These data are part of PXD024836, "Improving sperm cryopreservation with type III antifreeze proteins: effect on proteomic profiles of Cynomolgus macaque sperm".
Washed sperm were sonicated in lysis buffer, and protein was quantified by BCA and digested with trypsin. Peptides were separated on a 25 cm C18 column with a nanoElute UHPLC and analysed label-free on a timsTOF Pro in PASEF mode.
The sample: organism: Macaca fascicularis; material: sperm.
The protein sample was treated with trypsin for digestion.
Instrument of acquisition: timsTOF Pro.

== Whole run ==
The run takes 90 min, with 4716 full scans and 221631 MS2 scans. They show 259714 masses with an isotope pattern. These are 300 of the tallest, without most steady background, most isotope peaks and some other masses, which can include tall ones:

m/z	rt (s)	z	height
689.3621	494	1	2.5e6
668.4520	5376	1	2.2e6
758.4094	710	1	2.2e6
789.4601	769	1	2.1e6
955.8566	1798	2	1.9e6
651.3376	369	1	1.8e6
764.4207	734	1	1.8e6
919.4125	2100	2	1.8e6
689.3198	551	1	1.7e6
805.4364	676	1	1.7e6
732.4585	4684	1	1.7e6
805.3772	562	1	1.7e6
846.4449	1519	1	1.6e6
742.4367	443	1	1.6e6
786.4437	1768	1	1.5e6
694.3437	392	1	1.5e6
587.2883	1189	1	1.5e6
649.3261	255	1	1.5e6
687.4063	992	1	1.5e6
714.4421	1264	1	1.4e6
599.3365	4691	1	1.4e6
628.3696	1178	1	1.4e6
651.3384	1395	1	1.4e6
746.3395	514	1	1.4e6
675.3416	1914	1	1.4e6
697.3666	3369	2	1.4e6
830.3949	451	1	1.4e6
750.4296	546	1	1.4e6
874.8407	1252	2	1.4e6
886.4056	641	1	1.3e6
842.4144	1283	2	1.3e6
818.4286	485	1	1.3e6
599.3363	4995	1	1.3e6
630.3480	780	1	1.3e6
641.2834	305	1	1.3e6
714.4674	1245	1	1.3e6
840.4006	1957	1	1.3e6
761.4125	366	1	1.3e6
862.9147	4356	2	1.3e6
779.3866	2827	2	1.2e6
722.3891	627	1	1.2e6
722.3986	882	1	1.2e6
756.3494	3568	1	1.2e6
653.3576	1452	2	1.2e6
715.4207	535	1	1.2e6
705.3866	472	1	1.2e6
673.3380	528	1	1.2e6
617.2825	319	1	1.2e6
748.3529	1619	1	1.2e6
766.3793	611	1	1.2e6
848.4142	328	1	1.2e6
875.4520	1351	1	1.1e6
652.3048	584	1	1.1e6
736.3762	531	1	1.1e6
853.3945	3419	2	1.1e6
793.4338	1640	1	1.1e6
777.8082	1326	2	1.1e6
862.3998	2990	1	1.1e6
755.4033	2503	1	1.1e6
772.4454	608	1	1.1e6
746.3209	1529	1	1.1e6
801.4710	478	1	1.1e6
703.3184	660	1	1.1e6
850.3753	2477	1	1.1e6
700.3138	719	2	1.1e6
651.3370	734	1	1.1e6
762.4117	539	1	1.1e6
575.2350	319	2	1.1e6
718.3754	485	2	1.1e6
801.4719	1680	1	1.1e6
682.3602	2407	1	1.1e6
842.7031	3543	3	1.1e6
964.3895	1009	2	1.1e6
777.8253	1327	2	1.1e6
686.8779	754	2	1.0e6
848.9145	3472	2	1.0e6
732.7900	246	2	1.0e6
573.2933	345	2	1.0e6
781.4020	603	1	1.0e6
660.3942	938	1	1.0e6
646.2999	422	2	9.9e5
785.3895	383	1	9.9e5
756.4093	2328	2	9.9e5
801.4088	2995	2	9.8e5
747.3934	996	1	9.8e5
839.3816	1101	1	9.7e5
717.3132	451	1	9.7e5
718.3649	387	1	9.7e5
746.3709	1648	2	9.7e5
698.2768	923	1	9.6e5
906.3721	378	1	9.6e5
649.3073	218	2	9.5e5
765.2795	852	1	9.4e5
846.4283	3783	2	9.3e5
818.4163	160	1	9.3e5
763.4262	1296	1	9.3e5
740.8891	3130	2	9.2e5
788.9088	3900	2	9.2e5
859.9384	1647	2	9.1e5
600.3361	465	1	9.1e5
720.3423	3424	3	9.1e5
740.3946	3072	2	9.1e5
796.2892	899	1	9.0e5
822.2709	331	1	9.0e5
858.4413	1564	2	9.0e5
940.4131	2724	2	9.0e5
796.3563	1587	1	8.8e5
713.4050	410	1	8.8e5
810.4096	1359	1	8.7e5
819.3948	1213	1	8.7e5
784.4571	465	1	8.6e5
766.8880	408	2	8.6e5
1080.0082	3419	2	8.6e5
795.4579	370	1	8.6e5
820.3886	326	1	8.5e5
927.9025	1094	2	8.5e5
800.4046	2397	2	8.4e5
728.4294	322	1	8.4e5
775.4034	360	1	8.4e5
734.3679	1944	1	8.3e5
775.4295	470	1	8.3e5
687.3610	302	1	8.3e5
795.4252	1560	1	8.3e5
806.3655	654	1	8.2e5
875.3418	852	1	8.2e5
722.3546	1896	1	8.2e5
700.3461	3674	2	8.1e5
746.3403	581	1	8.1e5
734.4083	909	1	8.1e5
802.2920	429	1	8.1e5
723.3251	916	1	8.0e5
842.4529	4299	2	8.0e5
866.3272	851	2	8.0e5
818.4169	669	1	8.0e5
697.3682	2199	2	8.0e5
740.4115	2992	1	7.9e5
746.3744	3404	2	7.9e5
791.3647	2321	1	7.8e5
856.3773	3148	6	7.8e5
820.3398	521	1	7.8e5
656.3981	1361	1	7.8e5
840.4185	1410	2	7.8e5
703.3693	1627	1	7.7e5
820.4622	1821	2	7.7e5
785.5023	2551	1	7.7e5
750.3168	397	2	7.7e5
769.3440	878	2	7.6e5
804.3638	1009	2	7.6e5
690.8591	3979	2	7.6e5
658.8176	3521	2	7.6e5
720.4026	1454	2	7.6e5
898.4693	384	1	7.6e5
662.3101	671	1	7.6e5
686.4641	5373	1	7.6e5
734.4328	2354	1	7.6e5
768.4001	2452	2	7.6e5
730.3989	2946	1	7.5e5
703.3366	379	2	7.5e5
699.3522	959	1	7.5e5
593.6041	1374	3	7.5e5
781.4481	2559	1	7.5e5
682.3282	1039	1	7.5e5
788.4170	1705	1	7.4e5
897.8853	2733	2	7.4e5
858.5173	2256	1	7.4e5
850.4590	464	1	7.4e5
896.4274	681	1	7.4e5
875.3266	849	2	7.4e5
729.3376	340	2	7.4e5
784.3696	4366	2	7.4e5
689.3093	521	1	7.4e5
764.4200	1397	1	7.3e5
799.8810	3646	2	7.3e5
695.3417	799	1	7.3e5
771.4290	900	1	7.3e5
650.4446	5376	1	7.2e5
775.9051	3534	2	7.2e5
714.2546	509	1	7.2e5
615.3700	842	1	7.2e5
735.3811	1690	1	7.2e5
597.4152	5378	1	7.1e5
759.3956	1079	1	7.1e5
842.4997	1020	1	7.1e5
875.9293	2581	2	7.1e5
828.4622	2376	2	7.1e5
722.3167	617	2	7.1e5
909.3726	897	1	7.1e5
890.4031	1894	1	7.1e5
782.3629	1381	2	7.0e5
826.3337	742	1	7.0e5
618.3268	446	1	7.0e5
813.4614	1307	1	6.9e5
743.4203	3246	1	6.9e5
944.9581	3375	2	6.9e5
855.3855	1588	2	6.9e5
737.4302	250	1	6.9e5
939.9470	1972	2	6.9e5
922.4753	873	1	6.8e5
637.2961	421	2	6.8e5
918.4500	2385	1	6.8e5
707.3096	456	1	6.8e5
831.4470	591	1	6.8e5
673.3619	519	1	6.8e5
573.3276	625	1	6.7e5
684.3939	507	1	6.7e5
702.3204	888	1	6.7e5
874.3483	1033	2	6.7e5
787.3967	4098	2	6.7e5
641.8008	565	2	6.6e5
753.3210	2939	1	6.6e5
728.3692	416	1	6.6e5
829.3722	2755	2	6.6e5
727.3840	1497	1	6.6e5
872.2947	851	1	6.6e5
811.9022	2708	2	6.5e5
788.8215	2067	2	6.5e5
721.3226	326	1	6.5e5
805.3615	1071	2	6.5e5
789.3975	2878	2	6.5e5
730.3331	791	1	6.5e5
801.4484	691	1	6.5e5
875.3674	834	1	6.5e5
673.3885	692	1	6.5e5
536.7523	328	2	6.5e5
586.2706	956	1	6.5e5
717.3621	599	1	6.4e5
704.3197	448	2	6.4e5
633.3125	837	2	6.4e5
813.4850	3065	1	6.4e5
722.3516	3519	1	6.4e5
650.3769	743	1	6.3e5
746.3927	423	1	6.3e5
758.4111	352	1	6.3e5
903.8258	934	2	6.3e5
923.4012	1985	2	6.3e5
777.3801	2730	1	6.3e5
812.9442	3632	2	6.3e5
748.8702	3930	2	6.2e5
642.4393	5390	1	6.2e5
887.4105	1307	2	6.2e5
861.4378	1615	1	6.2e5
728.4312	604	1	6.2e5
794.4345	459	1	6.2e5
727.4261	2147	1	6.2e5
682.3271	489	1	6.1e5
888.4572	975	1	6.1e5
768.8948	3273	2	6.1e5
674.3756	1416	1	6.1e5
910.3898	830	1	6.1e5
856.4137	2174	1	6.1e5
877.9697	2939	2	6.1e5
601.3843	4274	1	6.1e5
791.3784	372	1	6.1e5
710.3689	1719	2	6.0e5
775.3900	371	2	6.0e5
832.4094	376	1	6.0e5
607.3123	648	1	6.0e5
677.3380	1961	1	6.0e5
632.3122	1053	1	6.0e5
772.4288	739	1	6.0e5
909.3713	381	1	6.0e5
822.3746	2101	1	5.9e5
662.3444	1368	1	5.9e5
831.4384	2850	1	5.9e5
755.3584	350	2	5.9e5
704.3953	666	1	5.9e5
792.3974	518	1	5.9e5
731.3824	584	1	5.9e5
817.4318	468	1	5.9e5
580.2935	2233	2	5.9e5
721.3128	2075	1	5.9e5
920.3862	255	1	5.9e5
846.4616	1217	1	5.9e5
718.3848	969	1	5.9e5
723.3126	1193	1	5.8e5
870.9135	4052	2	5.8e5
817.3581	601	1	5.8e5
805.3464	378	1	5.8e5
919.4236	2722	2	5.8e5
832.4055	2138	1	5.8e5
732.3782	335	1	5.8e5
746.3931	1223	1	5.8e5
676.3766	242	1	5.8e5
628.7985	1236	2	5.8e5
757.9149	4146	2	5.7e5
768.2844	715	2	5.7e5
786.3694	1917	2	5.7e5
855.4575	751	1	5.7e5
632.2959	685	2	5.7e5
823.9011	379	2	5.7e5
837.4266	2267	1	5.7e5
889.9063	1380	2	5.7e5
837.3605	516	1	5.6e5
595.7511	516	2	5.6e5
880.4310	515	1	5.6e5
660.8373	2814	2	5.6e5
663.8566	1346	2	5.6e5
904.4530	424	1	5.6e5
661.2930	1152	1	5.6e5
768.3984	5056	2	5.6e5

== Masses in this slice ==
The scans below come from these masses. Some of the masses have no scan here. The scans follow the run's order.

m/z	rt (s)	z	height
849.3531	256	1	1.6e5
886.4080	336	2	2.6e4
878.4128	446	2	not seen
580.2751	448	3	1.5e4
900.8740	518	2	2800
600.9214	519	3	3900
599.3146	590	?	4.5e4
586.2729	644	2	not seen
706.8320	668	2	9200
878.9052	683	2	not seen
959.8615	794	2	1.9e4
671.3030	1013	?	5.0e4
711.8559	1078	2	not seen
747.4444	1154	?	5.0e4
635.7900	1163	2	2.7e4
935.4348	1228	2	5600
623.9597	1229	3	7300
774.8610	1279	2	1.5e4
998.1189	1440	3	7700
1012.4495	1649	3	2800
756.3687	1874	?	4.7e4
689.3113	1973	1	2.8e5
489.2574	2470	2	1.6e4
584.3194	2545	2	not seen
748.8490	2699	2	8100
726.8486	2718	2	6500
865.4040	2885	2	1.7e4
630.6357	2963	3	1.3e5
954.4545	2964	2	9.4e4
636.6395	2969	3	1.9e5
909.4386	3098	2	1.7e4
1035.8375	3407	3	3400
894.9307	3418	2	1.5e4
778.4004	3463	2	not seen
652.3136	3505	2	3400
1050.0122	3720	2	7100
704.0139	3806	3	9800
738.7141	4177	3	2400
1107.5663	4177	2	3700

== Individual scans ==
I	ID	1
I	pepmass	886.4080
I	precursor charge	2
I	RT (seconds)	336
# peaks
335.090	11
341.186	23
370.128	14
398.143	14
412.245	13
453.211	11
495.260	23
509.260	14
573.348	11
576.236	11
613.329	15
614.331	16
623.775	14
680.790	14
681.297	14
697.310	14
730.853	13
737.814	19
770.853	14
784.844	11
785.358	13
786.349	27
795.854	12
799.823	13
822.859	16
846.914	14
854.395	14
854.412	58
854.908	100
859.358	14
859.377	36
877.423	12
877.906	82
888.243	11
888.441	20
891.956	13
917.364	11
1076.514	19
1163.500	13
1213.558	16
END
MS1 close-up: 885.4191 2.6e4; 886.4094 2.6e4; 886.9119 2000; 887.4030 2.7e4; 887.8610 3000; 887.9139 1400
Best candidate: ALLNNSHYYHM[Oxidation]AHGK
How sure: 0.99
Other possibilities: nothing close
Marked peaks: {"y3+": 341.186, "y7+": 859.377, "y10++": 623.775, "y11++": 680.790, "y12++": 737.814, "b4+": 412.245, "b6+": 613.329, "b9+": 1076.514, "b10+": 1213.558, "b13++": 784.844, "y5-CH4SO+": 495.260, "y13-H2O++": 785.358, "b5-NH3+": 509.260, "precursor-CH4SO++": 854.412, "precursor-H2O++": 877.423, "precursor-NH3++": 877.906, "y11++ M+1": 681.297, "precursor-CH4SO++ M+1": 854.908}

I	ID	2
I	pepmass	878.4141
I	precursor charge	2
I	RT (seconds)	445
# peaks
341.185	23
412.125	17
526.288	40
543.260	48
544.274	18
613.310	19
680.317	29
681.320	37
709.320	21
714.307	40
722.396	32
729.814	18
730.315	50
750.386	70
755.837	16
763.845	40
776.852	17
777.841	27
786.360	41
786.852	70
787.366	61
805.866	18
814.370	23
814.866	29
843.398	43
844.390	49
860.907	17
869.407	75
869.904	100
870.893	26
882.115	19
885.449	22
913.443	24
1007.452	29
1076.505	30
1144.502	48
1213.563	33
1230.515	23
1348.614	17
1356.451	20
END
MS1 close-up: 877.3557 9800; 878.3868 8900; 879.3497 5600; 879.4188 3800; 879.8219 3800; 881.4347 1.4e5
Compared with scan 1, the neutral mass is about 15.99 Da lighter. The peaks in common include that scan's b9+, b10+ and y3+. Shifted by that mass, divided by the ion's charge: scan 1's b13++ to 776.852, y7+ to 843.398, y12++ to 729.814.
Best candidate: ALLNNSHYYHMAHGK
How sure: 0.99
Other possibilities: nothing close
Marked peaks: {"y3+": 341.185, "y5+": 543.260, "y6+": 680.317, "y7+": 843.398, "y10+": 1230.515, "y12++": 729.814, "y13++": 786.360, "b5+": 526.288, "b7+": 750.386, "b8+": 913.443, "b9+": 1076.505, "b10+": 1213.563, "b13++": 776.852, "y13-NH3++": 777.841, "a8+": 885.449, "precursor-H2O++": 869.407, "precursor-NH3++": 869.904}

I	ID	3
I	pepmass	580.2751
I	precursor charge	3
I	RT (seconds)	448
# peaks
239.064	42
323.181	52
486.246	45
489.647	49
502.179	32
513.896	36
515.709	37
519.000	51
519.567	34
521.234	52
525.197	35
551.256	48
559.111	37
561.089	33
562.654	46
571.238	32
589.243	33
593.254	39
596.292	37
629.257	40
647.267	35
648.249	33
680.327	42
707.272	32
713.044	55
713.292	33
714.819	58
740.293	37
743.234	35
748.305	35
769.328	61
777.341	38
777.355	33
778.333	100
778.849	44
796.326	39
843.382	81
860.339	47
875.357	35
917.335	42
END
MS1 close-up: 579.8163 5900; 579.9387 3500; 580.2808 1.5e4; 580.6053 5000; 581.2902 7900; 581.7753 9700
Best candidate: ALLN[Ammonia-loss]NSHYYHMAHGK
How sure: 0.20
Other possibilities: ALLNN[Ammonia-loss]SHYYHMAHGK (0.20)
Marked peaks (best match): {"y6+": 680.327, "y7+": 843.382, "b6+": 596.292, "y3-H2O+": 323.181, "y13-NH3++": 769.328, "b9-H2O++": 521.234}

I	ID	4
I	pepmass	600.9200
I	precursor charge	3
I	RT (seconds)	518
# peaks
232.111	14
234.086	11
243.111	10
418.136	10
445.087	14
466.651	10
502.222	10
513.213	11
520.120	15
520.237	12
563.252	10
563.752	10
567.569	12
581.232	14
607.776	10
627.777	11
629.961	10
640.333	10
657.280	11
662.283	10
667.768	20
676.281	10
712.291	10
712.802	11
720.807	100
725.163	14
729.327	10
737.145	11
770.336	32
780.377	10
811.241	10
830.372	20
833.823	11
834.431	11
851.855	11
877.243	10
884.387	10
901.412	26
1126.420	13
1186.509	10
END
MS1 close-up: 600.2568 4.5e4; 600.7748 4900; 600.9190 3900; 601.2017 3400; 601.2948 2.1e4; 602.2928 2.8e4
Best candidate: TC[Carbamidomethyl]VADESHAGC[Carbamidomethyl]EKSLH
How sure: 0.90
Other possibilities: nothing close
Marked peaks: {"y7+": 830.372, "y8+": 901.412, "y10++": 563.252, "y11++": 627.777, "y13++": 720.807, "y14++": 770.336, "y8-NH3+": 884.387, "y12-H2O++": 676.281, "y13-NH3++": 712.291, "a2+": 234.086, "int AGC[Carbamidomethyl]E": 418.136, "y10++ M+1": 563.752}

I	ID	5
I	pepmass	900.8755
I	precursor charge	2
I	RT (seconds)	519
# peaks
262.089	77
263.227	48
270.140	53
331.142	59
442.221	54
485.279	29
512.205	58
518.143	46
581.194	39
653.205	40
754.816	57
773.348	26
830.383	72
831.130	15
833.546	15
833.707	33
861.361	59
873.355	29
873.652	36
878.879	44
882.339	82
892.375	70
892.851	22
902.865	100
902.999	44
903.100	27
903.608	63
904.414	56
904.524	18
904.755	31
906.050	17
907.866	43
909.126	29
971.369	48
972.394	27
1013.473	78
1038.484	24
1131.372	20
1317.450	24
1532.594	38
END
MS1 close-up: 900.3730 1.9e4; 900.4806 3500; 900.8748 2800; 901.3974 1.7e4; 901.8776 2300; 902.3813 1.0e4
Best candidate: TC[Carbamidomethyl]VADESHAGC[Carbamidomethyl]EKSLH
How sure: 0.55
Other possibilities: nothing close
Marked peaks: {"y6+": 773.348, "y7+": 830.383, "y9+": 1038.484, "b2+": 262.089, "b9+": 971.369, "b14+": 1532.594, "b8-H2O+": 882.339, "precursor-NH3++": 892.375, "int C[Carbamidomethyl]VA": 331.142}

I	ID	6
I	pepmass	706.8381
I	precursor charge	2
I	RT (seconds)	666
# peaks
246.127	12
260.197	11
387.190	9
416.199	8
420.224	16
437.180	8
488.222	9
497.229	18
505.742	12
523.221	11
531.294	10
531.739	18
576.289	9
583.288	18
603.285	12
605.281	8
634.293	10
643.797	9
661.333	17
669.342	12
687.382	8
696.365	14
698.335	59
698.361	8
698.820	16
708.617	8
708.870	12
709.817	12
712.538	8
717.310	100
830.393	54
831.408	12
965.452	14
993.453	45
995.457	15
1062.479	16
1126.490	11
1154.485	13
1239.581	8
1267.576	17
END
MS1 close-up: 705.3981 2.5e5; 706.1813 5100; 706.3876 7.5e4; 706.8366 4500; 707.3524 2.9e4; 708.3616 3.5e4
Best candidate: RTESQDIYC[Carbamidomethyl]IK
How sure: 0.90
Other possibilities: nothing close
Marked peaks: {"y2+": 260.197, "y3+": 420.224, "y4+": 583.288, "y5+": 696.365, "b3+": 387.190, "b6+": 717.310, "b7+": 830.393, "b8+": 993.453, "b8++": 497.229, "b8-H2O++": 488.222, "int IYC[Carbamidomethyl]": 437.180}

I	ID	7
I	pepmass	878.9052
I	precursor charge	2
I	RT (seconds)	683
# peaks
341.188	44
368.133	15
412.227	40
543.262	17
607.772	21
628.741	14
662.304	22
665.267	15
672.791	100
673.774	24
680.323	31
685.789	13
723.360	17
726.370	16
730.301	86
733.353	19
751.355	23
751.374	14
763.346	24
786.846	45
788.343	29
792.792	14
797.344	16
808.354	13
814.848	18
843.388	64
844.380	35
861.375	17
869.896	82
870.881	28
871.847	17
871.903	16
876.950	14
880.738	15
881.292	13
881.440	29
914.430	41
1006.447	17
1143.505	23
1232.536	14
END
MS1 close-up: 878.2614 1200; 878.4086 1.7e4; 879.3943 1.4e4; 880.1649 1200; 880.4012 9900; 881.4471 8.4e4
Relative to scan 2, the neutral mass is about 0.98 Da heavier. Recurring here: that scan's y3+, y5+, y6+ and y7+. Moved by the same mass, divided by the ion's charge: scan 2's b7+ to 751.374, b8+ to 914.430, y12++ to 730.301, y13++ to 786.846.
Best candidate: ALLN[Deamidated]NSHYYHMAHGK
How sure: 0.90
Other possibilities: ALLNN[Deamidated]SHYYHMAHGK (0.10)
Marked peaks (best match): {"y3+": 341.188, "y4+": 412.227, "y5+": 543.262, "y6+": 680.323, "y7+": 843.388, "y8+": 1006.447, "y9+": 1143.505, "y11++": 672.791, "y12++": 730.301, "y13++": 786.846, "b7+": 751.374, "b8+": 914.430, "b10++": 607.772, "b7-H2O+": 733.353, "b14-NH3++": 797.344, "precursor-H2O++": 869.896}

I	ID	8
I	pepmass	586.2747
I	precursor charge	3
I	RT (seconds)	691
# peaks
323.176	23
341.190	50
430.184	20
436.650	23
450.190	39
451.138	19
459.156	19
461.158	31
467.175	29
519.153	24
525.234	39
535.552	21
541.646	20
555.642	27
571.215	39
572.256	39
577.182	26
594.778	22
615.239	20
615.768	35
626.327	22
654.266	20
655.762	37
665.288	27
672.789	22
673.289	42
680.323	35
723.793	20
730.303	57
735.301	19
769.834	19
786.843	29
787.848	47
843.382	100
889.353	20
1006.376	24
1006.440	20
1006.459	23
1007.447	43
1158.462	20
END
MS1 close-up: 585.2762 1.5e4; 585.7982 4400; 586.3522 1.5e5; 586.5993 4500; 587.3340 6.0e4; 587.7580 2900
Same neutral mass as scan 7, at another charge and at about the same time. Shared peaks include that scan's y3+, y6+, y7+, y8+, y11++, y12++ and y13++.
Best candidate: ALLN[Deamidated]NSHYYHMAHGK
How sure: 0.70
Other possibilities: ALLNN[Deamidated]SHYYHMAHGK (0.25)
Marked peaks (best match): {"y3+": 341.190, "y6+": 680.323, "y7+": 843.382, "y8+": 1006.459, "y9++": 572.256, "y10++": 615.768, "y11++": 672.789, "y12++": 730.303, "y13++": 786.843, "b11++": 673.289, "y3-H2O+": 323.176, "int LN[Deamidated]NS": 430.184}

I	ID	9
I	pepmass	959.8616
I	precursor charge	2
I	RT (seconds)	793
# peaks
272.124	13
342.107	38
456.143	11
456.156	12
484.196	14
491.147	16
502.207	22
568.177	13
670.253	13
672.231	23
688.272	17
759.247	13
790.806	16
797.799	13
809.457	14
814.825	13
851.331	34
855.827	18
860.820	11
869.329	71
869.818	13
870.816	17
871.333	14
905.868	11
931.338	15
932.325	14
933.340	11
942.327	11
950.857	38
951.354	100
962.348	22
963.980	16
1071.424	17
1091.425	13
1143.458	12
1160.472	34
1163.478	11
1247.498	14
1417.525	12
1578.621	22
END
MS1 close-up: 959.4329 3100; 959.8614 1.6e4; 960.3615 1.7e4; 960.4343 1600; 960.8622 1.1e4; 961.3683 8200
Best candidate: VGDTEGEYHTASSENC[Carbamidomethyl]Y
How sure: 0.99
Other possibilities: nothing close
Marked peaks: {"y2+": 342.107, "y3+": 456.156, "y5+": 672.231, "y6+": 759.247, "y8+": 931.338, "y12+": 1417.525, "b3+": 272.124, "b5+": 502.207, "b7+": 688.272, "b8+": 851.331, "b11+": 1160.472, "b12+": 1247.498, "b16++": 869.329, "y4-NH3+": 568.177, "b5-H2O+": 484.196, "b7-H2O+": 670.253, "b10-H2O+": 1071.424, "b16-NH3++": 860.820, "precursor-H2O++": 950.857, "precursor-NH3++": 951.354}

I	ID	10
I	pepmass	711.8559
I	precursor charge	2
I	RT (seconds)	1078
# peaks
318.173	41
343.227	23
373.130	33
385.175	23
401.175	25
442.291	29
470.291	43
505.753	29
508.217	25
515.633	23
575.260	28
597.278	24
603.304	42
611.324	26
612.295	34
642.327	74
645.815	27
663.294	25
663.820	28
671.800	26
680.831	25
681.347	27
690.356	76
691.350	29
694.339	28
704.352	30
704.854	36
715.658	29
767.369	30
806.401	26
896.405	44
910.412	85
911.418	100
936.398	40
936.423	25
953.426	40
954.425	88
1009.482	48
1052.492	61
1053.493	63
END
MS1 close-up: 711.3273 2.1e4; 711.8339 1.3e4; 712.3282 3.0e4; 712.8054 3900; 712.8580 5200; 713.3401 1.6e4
Best candidate: VGTLVGEDK[Carbamyl]YGNK
How sure: 0.35
Other possibilities: nothing close
Marked peaks: {"y3+": 318.173, "y6+": 767.369, "y7+": 896.405, "y8+": 953.426, "y9+": 1052.492, "b5+": 470.291, "y8-NH3+": 936.398, "y9+ M+1": 1053.493}

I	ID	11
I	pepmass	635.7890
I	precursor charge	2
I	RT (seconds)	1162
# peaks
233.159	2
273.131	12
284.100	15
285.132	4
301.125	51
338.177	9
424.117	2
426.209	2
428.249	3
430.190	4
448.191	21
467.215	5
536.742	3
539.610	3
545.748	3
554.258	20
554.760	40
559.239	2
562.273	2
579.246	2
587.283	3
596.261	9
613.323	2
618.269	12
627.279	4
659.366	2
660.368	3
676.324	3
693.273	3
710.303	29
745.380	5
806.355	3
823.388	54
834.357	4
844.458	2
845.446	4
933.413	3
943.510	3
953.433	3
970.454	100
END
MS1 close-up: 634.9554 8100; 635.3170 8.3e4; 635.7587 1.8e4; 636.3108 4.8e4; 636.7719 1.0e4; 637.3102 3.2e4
Best candidate: YHFLNEEYR
How sure: 0.99
Other possibilities: nothing close
Marked peaks: {"y2+": 338.177, "y3+": 467.215, "y4+": 596.261, "y5+": 710.303, "y6+": 823.388, "y7+": 970.454, "y8++": 554.258, "b2+": 301.125, "b3+": 448.191, "b7+": 933.413, "y4-NH3+": 579.246, "y5-NH3+": 693.273, "y6-NH3+": 806.355, "y7-NH3+": 953.433, "y8-NH3++": 545.748, "b3-H2O+": 430.190, "a2+": 273.131, "precursor-NH3++": 627.279, "int HF": 285.132}

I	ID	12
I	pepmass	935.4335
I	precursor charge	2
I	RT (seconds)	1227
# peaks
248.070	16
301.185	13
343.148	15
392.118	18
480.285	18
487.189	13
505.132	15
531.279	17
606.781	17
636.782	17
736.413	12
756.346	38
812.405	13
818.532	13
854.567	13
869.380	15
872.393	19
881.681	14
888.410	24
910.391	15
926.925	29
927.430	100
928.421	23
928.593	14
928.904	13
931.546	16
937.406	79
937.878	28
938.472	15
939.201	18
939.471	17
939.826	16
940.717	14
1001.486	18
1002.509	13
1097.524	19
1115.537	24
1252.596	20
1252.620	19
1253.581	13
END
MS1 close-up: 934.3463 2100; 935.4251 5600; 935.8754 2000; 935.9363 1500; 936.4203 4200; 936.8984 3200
Best candidate: C[Carbamidomethyl]SGSIIHNLNNEQDIR
How sure: 0.90
Other possibilities: nothing close
Marked peaks: {"y4+": 531.279, "y7+": 888.410, "y8+": 1001.486, "y9+": 1115.537, "y10+": 1252.596, "b2+": 248.070, "b4+": 392.118, "b8+": 869.380, "y6-H2O+": 756.346, "y9-H2O+": 1097.524, "b5-H2O+": 487.189, "precursor-NH3++": 926.925}

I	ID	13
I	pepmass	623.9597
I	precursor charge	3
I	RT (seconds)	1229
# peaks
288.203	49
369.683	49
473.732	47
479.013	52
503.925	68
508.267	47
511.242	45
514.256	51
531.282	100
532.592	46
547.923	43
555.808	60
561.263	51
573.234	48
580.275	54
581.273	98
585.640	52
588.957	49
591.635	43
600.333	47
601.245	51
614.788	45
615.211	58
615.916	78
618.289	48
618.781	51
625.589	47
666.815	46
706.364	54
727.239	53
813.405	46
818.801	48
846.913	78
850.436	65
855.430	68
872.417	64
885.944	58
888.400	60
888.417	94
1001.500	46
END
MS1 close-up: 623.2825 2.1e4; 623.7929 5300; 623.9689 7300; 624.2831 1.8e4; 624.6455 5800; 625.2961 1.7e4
Same neutral mass as scan 12, at another charge and at about the same time. The peaks in common include that scan's y4+, y7+ and y8+.
Best candidate: C[Carbamidomethyl]SGSIIHNLNNEQDIR
How sure: 0.80
Other possibilities: nothing close
Marked peaks: {"y2+": 288.203, "y4+": 531.282, "y7+": 888.417, "y8+": 1001.500, "y15++": 855.430, "b6+": 618.289, "y4-NH3+": 514.256, "y15-NH3++": 846.913}

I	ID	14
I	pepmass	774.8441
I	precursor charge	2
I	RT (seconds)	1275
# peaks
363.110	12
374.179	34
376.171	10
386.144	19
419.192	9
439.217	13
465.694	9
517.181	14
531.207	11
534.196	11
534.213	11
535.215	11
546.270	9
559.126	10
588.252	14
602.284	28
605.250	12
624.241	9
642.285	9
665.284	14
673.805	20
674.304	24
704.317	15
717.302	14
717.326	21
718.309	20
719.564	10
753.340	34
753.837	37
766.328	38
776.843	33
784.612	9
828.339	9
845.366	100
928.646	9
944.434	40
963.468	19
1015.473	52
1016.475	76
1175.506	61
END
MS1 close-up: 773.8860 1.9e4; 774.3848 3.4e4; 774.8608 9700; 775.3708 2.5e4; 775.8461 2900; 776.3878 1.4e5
Best candidate: MAK[Carbamyl]C[Carbamidomethyl]AVQDYTYR
How sure: 0.90
Other possibilities: nothing close
Marked peaks: {"y3+": 439.217, "y4+": 602.284, "y5+": 717.326, "y6+": 845.366, "y7+": 944.434, "y8+": 1015.473, "y9+": 1175.506, "y9++": 588.252, "y10++": 673.805, "b3+": 374.179, "b4+": 534.213, "b5+": 605.250, "b6+": 704.317, "y6-NH3+": 828.339, "y10-NH3++": 665.284, "b4-NH3+": 517.181, "b8-NH3++": 465.694, "precursor-NH3++": 766.328, "y10++ M+1": 674.304}

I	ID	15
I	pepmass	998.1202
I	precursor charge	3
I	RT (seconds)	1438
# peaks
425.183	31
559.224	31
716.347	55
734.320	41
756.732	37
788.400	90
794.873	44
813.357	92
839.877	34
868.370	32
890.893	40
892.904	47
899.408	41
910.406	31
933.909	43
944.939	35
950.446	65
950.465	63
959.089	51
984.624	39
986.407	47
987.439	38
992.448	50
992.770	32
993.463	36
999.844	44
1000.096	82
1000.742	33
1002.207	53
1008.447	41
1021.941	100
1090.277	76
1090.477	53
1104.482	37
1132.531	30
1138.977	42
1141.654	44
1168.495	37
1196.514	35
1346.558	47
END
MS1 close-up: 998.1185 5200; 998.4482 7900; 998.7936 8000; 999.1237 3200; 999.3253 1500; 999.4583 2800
Best candidate: DQSETGLHKPC[Carbamidomethyl]DVSAATSSAYAGGEGIQR
How sure: 0.60
Other possibilities: nothing close
Marked peaks: {"y9+": 950.465, "y19++": 950.446, "b8+": 868.370, "b13++": 734.320, "b15++": 813.357, "b17++": 899.408, "b20++": 1021.941, "b22++": 1138.977, "b16-H2O++": 839.877, "b17-NH3++": 890.893, "b18-H2O++": 933.909, "precursor-NH3+++": 992.448}

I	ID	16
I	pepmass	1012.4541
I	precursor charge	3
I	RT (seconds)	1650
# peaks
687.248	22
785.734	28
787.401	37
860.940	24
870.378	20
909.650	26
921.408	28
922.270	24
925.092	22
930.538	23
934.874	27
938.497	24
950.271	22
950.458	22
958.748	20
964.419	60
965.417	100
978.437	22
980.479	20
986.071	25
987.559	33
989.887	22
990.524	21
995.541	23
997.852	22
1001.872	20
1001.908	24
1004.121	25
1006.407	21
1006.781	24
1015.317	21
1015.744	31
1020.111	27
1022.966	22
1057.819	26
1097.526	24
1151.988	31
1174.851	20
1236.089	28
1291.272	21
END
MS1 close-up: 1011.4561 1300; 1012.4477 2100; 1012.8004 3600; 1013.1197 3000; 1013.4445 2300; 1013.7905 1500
Best candidate: none found

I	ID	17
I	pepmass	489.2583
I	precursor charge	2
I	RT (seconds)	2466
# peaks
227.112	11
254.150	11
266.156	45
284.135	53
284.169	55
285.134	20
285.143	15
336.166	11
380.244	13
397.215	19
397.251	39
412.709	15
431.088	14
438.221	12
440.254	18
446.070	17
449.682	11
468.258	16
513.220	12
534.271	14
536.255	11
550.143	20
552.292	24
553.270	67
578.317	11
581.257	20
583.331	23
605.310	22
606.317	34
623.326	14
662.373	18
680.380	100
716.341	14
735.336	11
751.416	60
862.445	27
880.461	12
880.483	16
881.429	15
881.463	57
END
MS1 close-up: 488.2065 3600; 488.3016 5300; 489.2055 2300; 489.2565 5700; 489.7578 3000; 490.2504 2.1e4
Best candidate: PEAPWIHK
How sure: 0.99
Other possibilities: nothing close
Marked peaks: {"y2+": 284.169, "y3+": 397.251, "y4+": 583.331, "y5+": 680.380, "y6+": 751.416, "y7+": 880.461, "b5+": 581.257, "y2-H2O+": 266.156, "y7-H2O+": 862.445, "a5+": 553.270, "int APWI": 468.258}

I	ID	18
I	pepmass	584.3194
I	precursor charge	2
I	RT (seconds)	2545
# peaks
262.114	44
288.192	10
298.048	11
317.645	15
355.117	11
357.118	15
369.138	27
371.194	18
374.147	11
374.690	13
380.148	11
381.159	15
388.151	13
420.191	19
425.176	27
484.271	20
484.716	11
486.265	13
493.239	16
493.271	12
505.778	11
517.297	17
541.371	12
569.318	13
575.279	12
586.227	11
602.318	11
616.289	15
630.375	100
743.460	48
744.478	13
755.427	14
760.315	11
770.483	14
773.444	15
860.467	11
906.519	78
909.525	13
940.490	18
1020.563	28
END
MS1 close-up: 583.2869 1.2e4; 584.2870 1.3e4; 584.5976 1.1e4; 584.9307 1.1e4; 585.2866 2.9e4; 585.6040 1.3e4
Best candidate: FNYIIEQIK
How sure: 0.90
Other possibilities: FNYLLEQLK (0.10)
Marked peaks (best match): {"y4+": 517.297, "y5+": 630.375, "y6+": 743.460, "y7+": 906.519, "y8+": 1020.563, "b2+": 262.114, "b3+": 425.176, "int IIEQ": 484.271}

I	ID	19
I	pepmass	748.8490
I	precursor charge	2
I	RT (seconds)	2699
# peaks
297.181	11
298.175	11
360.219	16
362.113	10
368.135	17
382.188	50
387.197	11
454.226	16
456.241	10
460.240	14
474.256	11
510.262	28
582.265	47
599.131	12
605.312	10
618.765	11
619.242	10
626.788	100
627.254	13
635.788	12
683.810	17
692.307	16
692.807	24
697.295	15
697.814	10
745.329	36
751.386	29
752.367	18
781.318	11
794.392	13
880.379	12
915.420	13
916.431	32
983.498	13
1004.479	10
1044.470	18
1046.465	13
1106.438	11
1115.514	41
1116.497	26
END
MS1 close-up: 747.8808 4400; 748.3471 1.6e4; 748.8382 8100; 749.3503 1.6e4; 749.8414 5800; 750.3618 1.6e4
Best candidate: LMHAEYFMNNVK
How sure: 0.99
Other possibilities: nothing close
Marked peaks: {"y3+": 360.219, "y4+": 474.256, "y5+": 605.312, "y6+": 752.367, "y7+": 915.420, "y8+": 1044.470, "y9+": 1115.514, "y10++": 626.788, "y11++": 692.307, "b3+": 382.188, "b5+": 582.265, "b6+": 745.329, "y11++ M+1": 692.807}

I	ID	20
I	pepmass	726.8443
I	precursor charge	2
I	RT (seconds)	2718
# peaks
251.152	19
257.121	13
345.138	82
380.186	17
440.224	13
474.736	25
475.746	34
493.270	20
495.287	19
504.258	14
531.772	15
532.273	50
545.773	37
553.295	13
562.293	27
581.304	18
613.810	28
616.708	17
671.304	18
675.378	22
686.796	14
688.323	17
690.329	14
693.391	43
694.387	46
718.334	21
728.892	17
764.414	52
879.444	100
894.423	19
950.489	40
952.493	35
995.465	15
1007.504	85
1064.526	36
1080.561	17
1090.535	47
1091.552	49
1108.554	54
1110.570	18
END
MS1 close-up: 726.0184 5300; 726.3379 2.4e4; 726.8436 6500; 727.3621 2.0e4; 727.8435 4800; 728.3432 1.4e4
Best candidate: IHEISLADAGTYY
How sure: 0.99
Other possibilities: nothing close
Marked peaks: {"y2+": 345.138, "b2+": 251.152, "b3+": 380.186, "b4+": 493.270, "b6+": 693.391, "b7+": 764.414, "b8+": 879.444, "b8++": 440.224, "b9+": 950.489, "b9++": 475.746, "b10+": 1007.504, "b10++": 504.258, "b11+": 1108.554, "b5-H2O+": 562.293, "b6-H2O+": 675.378, "b11-H2O+": 1090.535, "b11-H2O++": 545.773, "a11+": 1080.561, "precursor-NH3++": 718.334}

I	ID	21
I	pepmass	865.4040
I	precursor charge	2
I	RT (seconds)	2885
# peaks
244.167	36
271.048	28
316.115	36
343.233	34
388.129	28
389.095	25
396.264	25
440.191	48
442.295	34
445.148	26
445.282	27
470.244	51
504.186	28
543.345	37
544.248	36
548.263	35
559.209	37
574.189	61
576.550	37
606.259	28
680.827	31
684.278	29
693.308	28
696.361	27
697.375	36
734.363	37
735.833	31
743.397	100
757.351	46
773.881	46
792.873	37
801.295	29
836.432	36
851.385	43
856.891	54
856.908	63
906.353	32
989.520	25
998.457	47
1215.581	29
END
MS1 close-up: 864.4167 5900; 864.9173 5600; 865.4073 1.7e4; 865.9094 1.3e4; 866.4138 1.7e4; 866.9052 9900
Best candidate: GEEEEEEELITVVPK
How sure: 0.90
Other possibilities: nothing close
Marked peaks: {"y2+": 244.167, "y3+": 343.233, "y4+": 442.295, "y5+": 543.345, "b3+": 316.115, "b4+": 445.148, "b5+": 574.189, "precursor-NH3++": 856.908}

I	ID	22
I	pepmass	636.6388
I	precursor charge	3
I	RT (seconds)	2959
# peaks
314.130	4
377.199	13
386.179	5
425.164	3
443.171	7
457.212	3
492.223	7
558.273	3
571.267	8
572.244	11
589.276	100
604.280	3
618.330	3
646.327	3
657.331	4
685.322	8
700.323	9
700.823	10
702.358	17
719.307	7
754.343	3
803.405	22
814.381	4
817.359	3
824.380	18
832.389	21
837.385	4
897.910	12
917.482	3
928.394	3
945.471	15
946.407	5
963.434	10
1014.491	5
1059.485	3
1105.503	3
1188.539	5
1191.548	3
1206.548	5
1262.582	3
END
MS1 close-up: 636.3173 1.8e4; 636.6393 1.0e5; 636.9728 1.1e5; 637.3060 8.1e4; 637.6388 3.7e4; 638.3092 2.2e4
Best candidate: LFTFHADIC[Carbamidomethyl]TLPDTEK
How sure: 0.99
Other possibilities: nothing close
Marked peaks: {"y3+": 377.199, "y4+": 492.223, "y5+": 589.276, "y6+": 702.358, "y7+": 803.405, "y8+": 963.434, "y10+": 1191.548, "y11+": 1262.582, "y12++": 700.323, "y14++": 824.380, "y15++": 897.910, "b5+": 646.327, "b7+": 832.389, "b8+": 945.471, "b9+": 1105.503, "b10+": 1206.548, "y5-H2O+": 571.267, "y5-NH3+": 572.244, "y8-NH3+": 946.407, "y9-NH3+": 1059.485, "b7-H2O+": 814.381, "b10-H2O+": 1188.539, "a5+": 618.330, "a8+": 917.482, "int PDT": 314.130, "int TFH": 386.179, "int PDTE": 443.171, "int TFHA": 457.212, "y12++ M+1": 700.823}

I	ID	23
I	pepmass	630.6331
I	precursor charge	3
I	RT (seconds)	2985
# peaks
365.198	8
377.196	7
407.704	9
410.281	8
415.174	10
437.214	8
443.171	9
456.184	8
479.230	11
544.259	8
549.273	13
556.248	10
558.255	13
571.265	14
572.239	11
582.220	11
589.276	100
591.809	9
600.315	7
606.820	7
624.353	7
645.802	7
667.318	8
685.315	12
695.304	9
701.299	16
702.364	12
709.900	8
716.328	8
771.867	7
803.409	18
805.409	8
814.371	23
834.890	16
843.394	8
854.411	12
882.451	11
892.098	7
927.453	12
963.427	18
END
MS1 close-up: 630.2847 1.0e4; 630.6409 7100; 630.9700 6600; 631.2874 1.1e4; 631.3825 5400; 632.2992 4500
Best candidate: LFT[Dehydrated]FHADIC[Carbamidomethyl]TLPDTEK
How sure: 0.20
Other possibilities: LFTFHAD[Dehydrated]IC[Carbamidomethyl]TLPDTEK (0.15)
Marked peaks (best match): {"y3+": 377.196, "y5+": 589.276, "y6+": 702.364, "y7+": 803.409, "y8+": 963.427, "b7+": 814.371, "b7++": 407.704, "b8+": 927.453, "b9++": 544.259, "y5-H2O+": 571.265, "int HADI": 437.214, "int PDTE": 443.171}

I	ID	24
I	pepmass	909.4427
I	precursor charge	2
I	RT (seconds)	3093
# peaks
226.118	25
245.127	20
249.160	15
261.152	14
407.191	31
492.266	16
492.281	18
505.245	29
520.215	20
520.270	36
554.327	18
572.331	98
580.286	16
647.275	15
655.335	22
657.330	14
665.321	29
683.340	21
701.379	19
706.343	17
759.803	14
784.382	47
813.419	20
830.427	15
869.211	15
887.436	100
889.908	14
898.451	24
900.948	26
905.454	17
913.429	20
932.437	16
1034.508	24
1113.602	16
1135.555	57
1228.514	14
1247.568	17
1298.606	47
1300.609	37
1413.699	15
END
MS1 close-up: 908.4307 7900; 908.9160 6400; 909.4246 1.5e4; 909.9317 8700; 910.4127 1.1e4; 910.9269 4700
Best candidate: GSVYIYTFGEEPTLNK
How sure: 0.99
Other possibilities: nothing close
Marked peaks: {"y2+": 261.152, "y5+": 572.331, "y6+": 701.379, "y7+": 830.427, "y8+": 887.436, "y9+": 1034.508, "y10+": 1135.555, "y11+": 1298.606, "y12++": 706.343, "b4+": 407.191, "b5+": 520.270, "b6+": 683.340, "b7+": 784.382, "y5-H2O+": 554.327, "b3-H2O+": 226.118, "b6-H2O+": 665.321, "b8-H2O+": 913.429, "a5+": 492.281, "a6+": 655.335, "precursor-NH3++": 900.948}

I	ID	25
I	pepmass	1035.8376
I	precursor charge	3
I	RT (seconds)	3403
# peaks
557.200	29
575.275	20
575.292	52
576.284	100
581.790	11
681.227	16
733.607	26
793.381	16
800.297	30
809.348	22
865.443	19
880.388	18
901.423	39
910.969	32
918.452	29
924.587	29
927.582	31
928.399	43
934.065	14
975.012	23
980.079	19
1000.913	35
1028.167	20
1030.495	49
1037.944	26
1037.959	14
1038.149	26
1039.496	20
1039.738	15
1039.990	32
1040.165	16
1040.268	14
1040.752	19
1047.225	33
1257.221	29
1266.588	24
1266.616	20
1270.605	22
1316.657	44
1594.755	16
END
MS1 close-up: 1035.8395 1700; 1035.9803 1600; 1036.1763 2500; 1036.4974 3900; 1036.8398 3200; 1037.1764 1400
Best candidate: [Gln->pyro-Glu]-QLHNVPENNQIPQHC[Carbamidomethyl]DVAQVQNWLLK
How sure: 0.60
Other possibilities: nothing close
Marked peaks: {"y15++": 918.452, "y16++": 975.012, "b5+": 575.292, "b11+": 1270.605, "b18++": 1039.496, "b18++ M+1": 1039.990}

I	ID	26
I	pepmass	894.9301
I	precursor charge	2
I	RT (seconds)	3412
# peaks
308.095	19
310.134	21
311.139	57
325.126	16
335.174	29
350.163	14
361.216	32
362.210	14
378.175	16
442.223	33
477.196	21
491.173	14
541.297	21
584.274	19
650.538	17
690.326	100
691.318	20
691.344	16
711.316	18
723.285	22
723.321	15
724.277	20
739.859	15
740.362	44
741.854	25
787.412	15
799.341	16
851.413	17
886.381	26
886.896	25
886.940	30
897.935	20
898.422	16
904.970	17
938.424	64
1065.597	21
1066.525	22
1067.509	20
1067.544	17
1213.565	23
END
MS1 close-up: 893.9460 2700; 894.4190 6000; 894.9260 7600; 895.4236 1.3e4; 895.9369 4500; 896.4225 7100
Best candidate: FYVPDTKPSMFDVSR
How sure: 0.65
Other possibilities: nothing close
Marked peaks: {"y3+": 361.216, "y8+": 938.424, "y9+": 1066.525, "y12++": 690.326, "y13++": 739.859, "b2+": 311.139, "b6+": 723.321, "b7+": 851.413, "b14-NH3++": 799.341, "int PDTK": 442.223}

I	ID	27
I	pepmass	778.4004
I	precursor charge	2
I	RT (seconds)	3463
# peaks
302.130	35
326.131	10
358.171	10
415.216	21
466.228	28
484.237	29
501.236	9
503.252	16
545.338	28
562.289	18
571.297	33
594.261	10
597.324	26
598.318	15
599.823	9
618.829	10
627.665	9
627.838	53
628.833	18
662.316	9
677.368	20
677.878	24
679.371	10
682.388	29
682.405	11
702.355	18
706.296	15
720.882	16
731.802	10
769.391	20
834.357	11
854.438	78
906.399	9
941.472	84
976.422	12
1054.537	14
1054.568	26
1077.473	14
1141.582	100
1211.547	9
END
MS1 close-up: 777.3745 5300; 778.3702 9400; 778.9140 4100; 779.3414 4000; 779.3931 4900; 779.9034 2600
Best candidate: DSVISLSGDHSIIGR
How sure: 0.99
Other possibilities: nothing close
Marked peaks: {"y5+": 545.338, "y6+": 682.405, "y8+": 854.438, "y9+": 941.472, "y10+": 1054.568, "y11+": 1141.582, "y11++": 571.297, "y12++": 627.838, "y13++": 677.368, "y14++": 720.882, "b3+": 302.130, "b4+": 415.216, "b7+": 702.355, "y11-H2O++": 562.289, "y12-H2O++": 618.829, "b5-H2O+": 484.237, "b6-H2O+": 597.324, "precursor-H2O++": 769.391}

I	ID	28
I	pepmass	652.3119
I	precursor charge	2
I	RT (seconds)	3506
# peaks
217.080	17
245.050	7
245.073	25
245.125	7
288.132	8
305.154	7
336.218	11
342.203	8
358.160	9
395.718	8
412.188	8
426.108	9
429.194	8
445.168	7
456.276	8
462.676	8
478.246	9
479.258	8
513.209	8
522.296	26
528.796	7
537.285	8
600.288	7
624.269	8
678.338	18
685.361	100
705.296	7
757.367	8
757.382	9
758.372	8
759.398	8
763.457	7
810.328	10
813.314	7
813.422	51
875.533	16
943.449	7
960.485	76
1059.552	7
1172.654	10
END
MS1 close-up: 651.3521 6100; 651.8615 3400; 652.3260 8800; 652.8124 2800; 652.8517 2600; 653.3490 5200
Best candidate: DEVFQYFISR
How sure: 0.99
Other possibilities: nothing close
Marked peaks: {"y4+": 522.296, "y5+": 685.361, "y6+": 813.422, "y7+": 960.485, "y8+": 1059.552, "b2+": 245.073, "y2-NH3+": 245.125, "y7-NH3+": 943.449, "a2+": 217.080}

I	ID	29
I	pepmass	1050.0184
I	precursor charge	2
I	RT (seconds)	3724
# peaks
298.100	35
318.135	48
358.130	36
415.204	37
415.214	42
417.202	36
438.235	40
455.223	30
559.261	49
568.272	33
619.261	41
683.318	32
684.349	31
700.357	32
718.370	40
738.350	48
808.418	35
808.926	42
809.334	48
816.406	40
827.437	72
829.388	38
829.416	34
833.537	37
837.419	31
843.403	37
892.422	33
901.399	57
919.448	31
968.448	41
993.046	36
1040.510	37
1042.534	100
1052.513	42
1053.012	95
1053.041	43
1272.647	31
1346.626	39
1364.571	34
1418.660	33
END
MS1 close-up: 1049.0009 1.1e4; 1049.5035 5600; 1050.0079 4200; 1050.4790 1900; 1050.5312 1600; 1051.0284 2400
Best candidate: none found

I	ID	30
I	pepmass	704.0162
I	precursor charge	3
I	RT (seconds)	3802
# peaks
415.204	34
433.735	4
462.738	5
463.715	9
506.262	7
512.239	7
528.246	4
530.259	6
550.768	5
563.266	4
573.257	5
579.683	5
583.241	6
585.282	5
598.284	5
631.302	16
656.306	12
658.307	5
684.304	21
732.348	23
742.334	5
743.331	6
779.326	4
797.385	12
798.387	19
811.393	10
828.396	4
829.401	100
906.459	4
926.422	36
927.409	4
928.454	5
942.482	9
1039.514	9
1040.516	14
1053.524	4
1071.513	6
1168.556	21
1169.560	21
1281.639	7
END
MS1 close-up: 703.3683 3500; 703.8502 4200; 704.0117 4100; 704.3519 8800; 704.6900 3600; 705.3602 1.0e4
Best candidate: FDGNHLLEIEIPTTYYGK
How sure: 0.50
Other possibilities: FDGNHLLEIELPTTYYGK (0.50)
Marked peaks (best match): {"y4+": 530.259, "y5+": 631.302, "y6+": 732.348, "y7+": 829.401, "y7++": 415.204, "y8+": 942.482, "y9+": 1071.513, "b6+": 684.304, "b7+": 797.385, "b8+": 926.422, "b8++": 463.715, "b9+": 1039.514, "b10+": 1168.556, "b11+": 1281.639, "y7-H2O+": 811.393, "y8-H2O++": 462.738, "y9-H2O+": 1053.524, "a6+": 656.306, "b10+ M+1": 1169.560}

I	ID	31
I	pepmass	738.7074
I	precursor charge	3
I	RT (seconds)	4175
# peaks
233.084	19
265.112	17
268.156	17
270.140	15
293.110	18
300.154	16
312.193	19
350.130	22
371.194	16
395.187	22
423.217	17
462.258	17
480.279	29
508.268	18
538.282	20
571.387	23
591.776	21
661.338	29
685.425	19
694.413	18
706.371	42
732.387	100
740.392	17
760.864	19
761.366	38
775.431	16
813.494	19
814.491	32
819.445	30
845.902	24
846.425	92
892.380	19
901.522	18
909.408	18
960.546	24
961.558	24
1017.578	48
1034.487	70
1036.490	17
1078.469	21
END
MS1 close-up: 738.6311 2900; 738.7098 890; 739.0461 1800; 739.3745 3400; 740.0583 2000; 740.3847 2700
Best candidate: TLPLTPAPEIFGMNANADITK
How sure: 0.90
Other possibilities: nothing close
Marked peaks: {"y7+": 732.387, "y8+": 846.425, "y10+": 1034.487, "y14++": 760.864, "b3+": 312.193, "b7+": 694.413, "int ADI": 300.154, "int PLTPA": 480.279}

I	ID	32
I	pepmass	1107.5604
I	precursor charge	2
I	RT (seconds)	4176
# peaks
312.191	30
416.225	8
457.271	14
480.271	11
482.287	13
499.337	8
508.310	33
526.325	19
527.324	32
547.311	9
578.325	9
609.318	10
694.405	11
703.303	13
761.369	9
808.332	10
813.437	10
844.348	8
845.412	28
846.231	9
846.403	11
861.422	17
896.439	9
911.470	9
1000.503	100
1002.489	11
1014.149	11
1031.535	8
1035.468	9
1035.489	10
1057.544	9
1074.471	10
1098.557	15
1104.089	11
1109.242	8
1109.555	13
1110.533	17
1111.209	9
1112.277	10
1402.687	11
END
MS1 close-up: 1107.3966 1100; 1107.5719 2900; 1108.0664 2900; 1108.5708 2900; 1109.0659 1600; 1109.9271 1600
Best candidate: TLPLTPAPEIFGMNANADITK
How sure: 0.90
Other possibilities: nothing close
Marked peaks: {"y5+": 547.311, "y19++": 1000.503, "b3+": 312.191, "b5+": 526.325, "b7+": 694.405, "b5-H2O+": 508.310, "precursor-H2O++": 1098.557}

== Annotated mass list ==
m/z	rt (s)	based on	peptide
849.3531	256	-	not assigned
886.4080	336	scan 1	ALLNNSHYYHM[Oxidation]AHGK
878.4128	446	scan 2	ALLNNSHYYHMAHGK
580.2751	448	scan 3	ALLN[Ammonia-loss]NSHYYHMAHGK (only a guess)
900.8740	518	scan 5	TC[Carbamidomethyl]VADESHAGC[Carbamidomethyl]EKSLH (uncertain)
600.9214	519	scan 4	TC[Carbamidomethyl]VADESHAGC[Carbamidomethyl]EKSLH
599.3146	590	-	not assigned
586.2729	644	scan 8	ALLN[Deamidated]NSHYYHMAHGK (site uncertain)
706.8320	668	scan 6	RTESQDIYC[Carbamidomethyl]IK
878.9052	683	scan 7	ALLN[Deamidated]NSHYYHMAHGK (site uncertain)
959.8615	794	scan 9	VGDTEGEYHTASSENC[Carbamidomethyl]Y
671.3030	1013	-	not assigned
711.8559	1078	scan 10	VGTLVGEDK[Carbamyl]YGNK (only a guess)
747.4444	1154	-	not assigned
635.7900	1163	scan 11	YHFLNEEYR
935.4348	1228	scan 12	C[Carbamidomethyl]SGSIIHNLNNEQDIR
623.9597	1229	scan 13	C[Carbamidomethyl]SGSIIHNLNNEQDIR (uncertain)
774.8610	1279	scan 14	MAK[Carbamyl]C[Carbamidomethyl]AVQDYTYR
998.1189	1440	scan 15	DQSETGLHKPC[Carbamidomethyl]DVSAATSSAYAGGEGIQR (uncertain)
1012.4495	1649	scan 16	not assigned
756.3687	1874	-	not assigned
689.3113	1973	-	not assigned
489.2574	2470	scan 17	PEAPWIHK
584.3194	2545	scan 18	FNYIIEQIK
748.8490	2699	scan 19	LMHAEYFMNNVK
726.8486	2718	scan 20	IHEISLADAGTYY
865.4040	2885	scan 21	GEEEEEEELITVVPK
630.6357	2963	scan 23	LFT[Dehydrated]FHADIC[Carbamidomethyl]TLPDTEK (only a guess)
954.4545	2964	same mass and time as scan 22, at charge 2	LFTFHADIC[Carbamidomethyl]TLPDTEK
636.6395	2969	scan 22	LFTFHADIC[Carbamidomethyl]TLPDTEK
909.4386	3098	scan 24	GSVYIYTFGEEPTLNK
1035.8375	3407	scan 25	[Gln->pyro-Glu]-QLHNVPENNQIPQHC[Carbamidomethyl]DVAQVQNWLLK (uncertain)
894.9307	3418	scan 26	FYVPDTKPSMFDVSR (uncertain)
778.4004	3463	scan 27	DSVISLSGDHSIIGR
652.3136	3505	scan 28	DEVFQYFISR
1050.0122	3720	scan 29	not assigned
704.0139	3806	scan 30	FDGNHLLEIEIPTTYYGK (I or L uncertain)
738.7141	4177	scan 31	TLPLTPAPEIFGMNANADITK
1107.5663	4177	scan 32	TLPLTPAPEIFGMNANADITK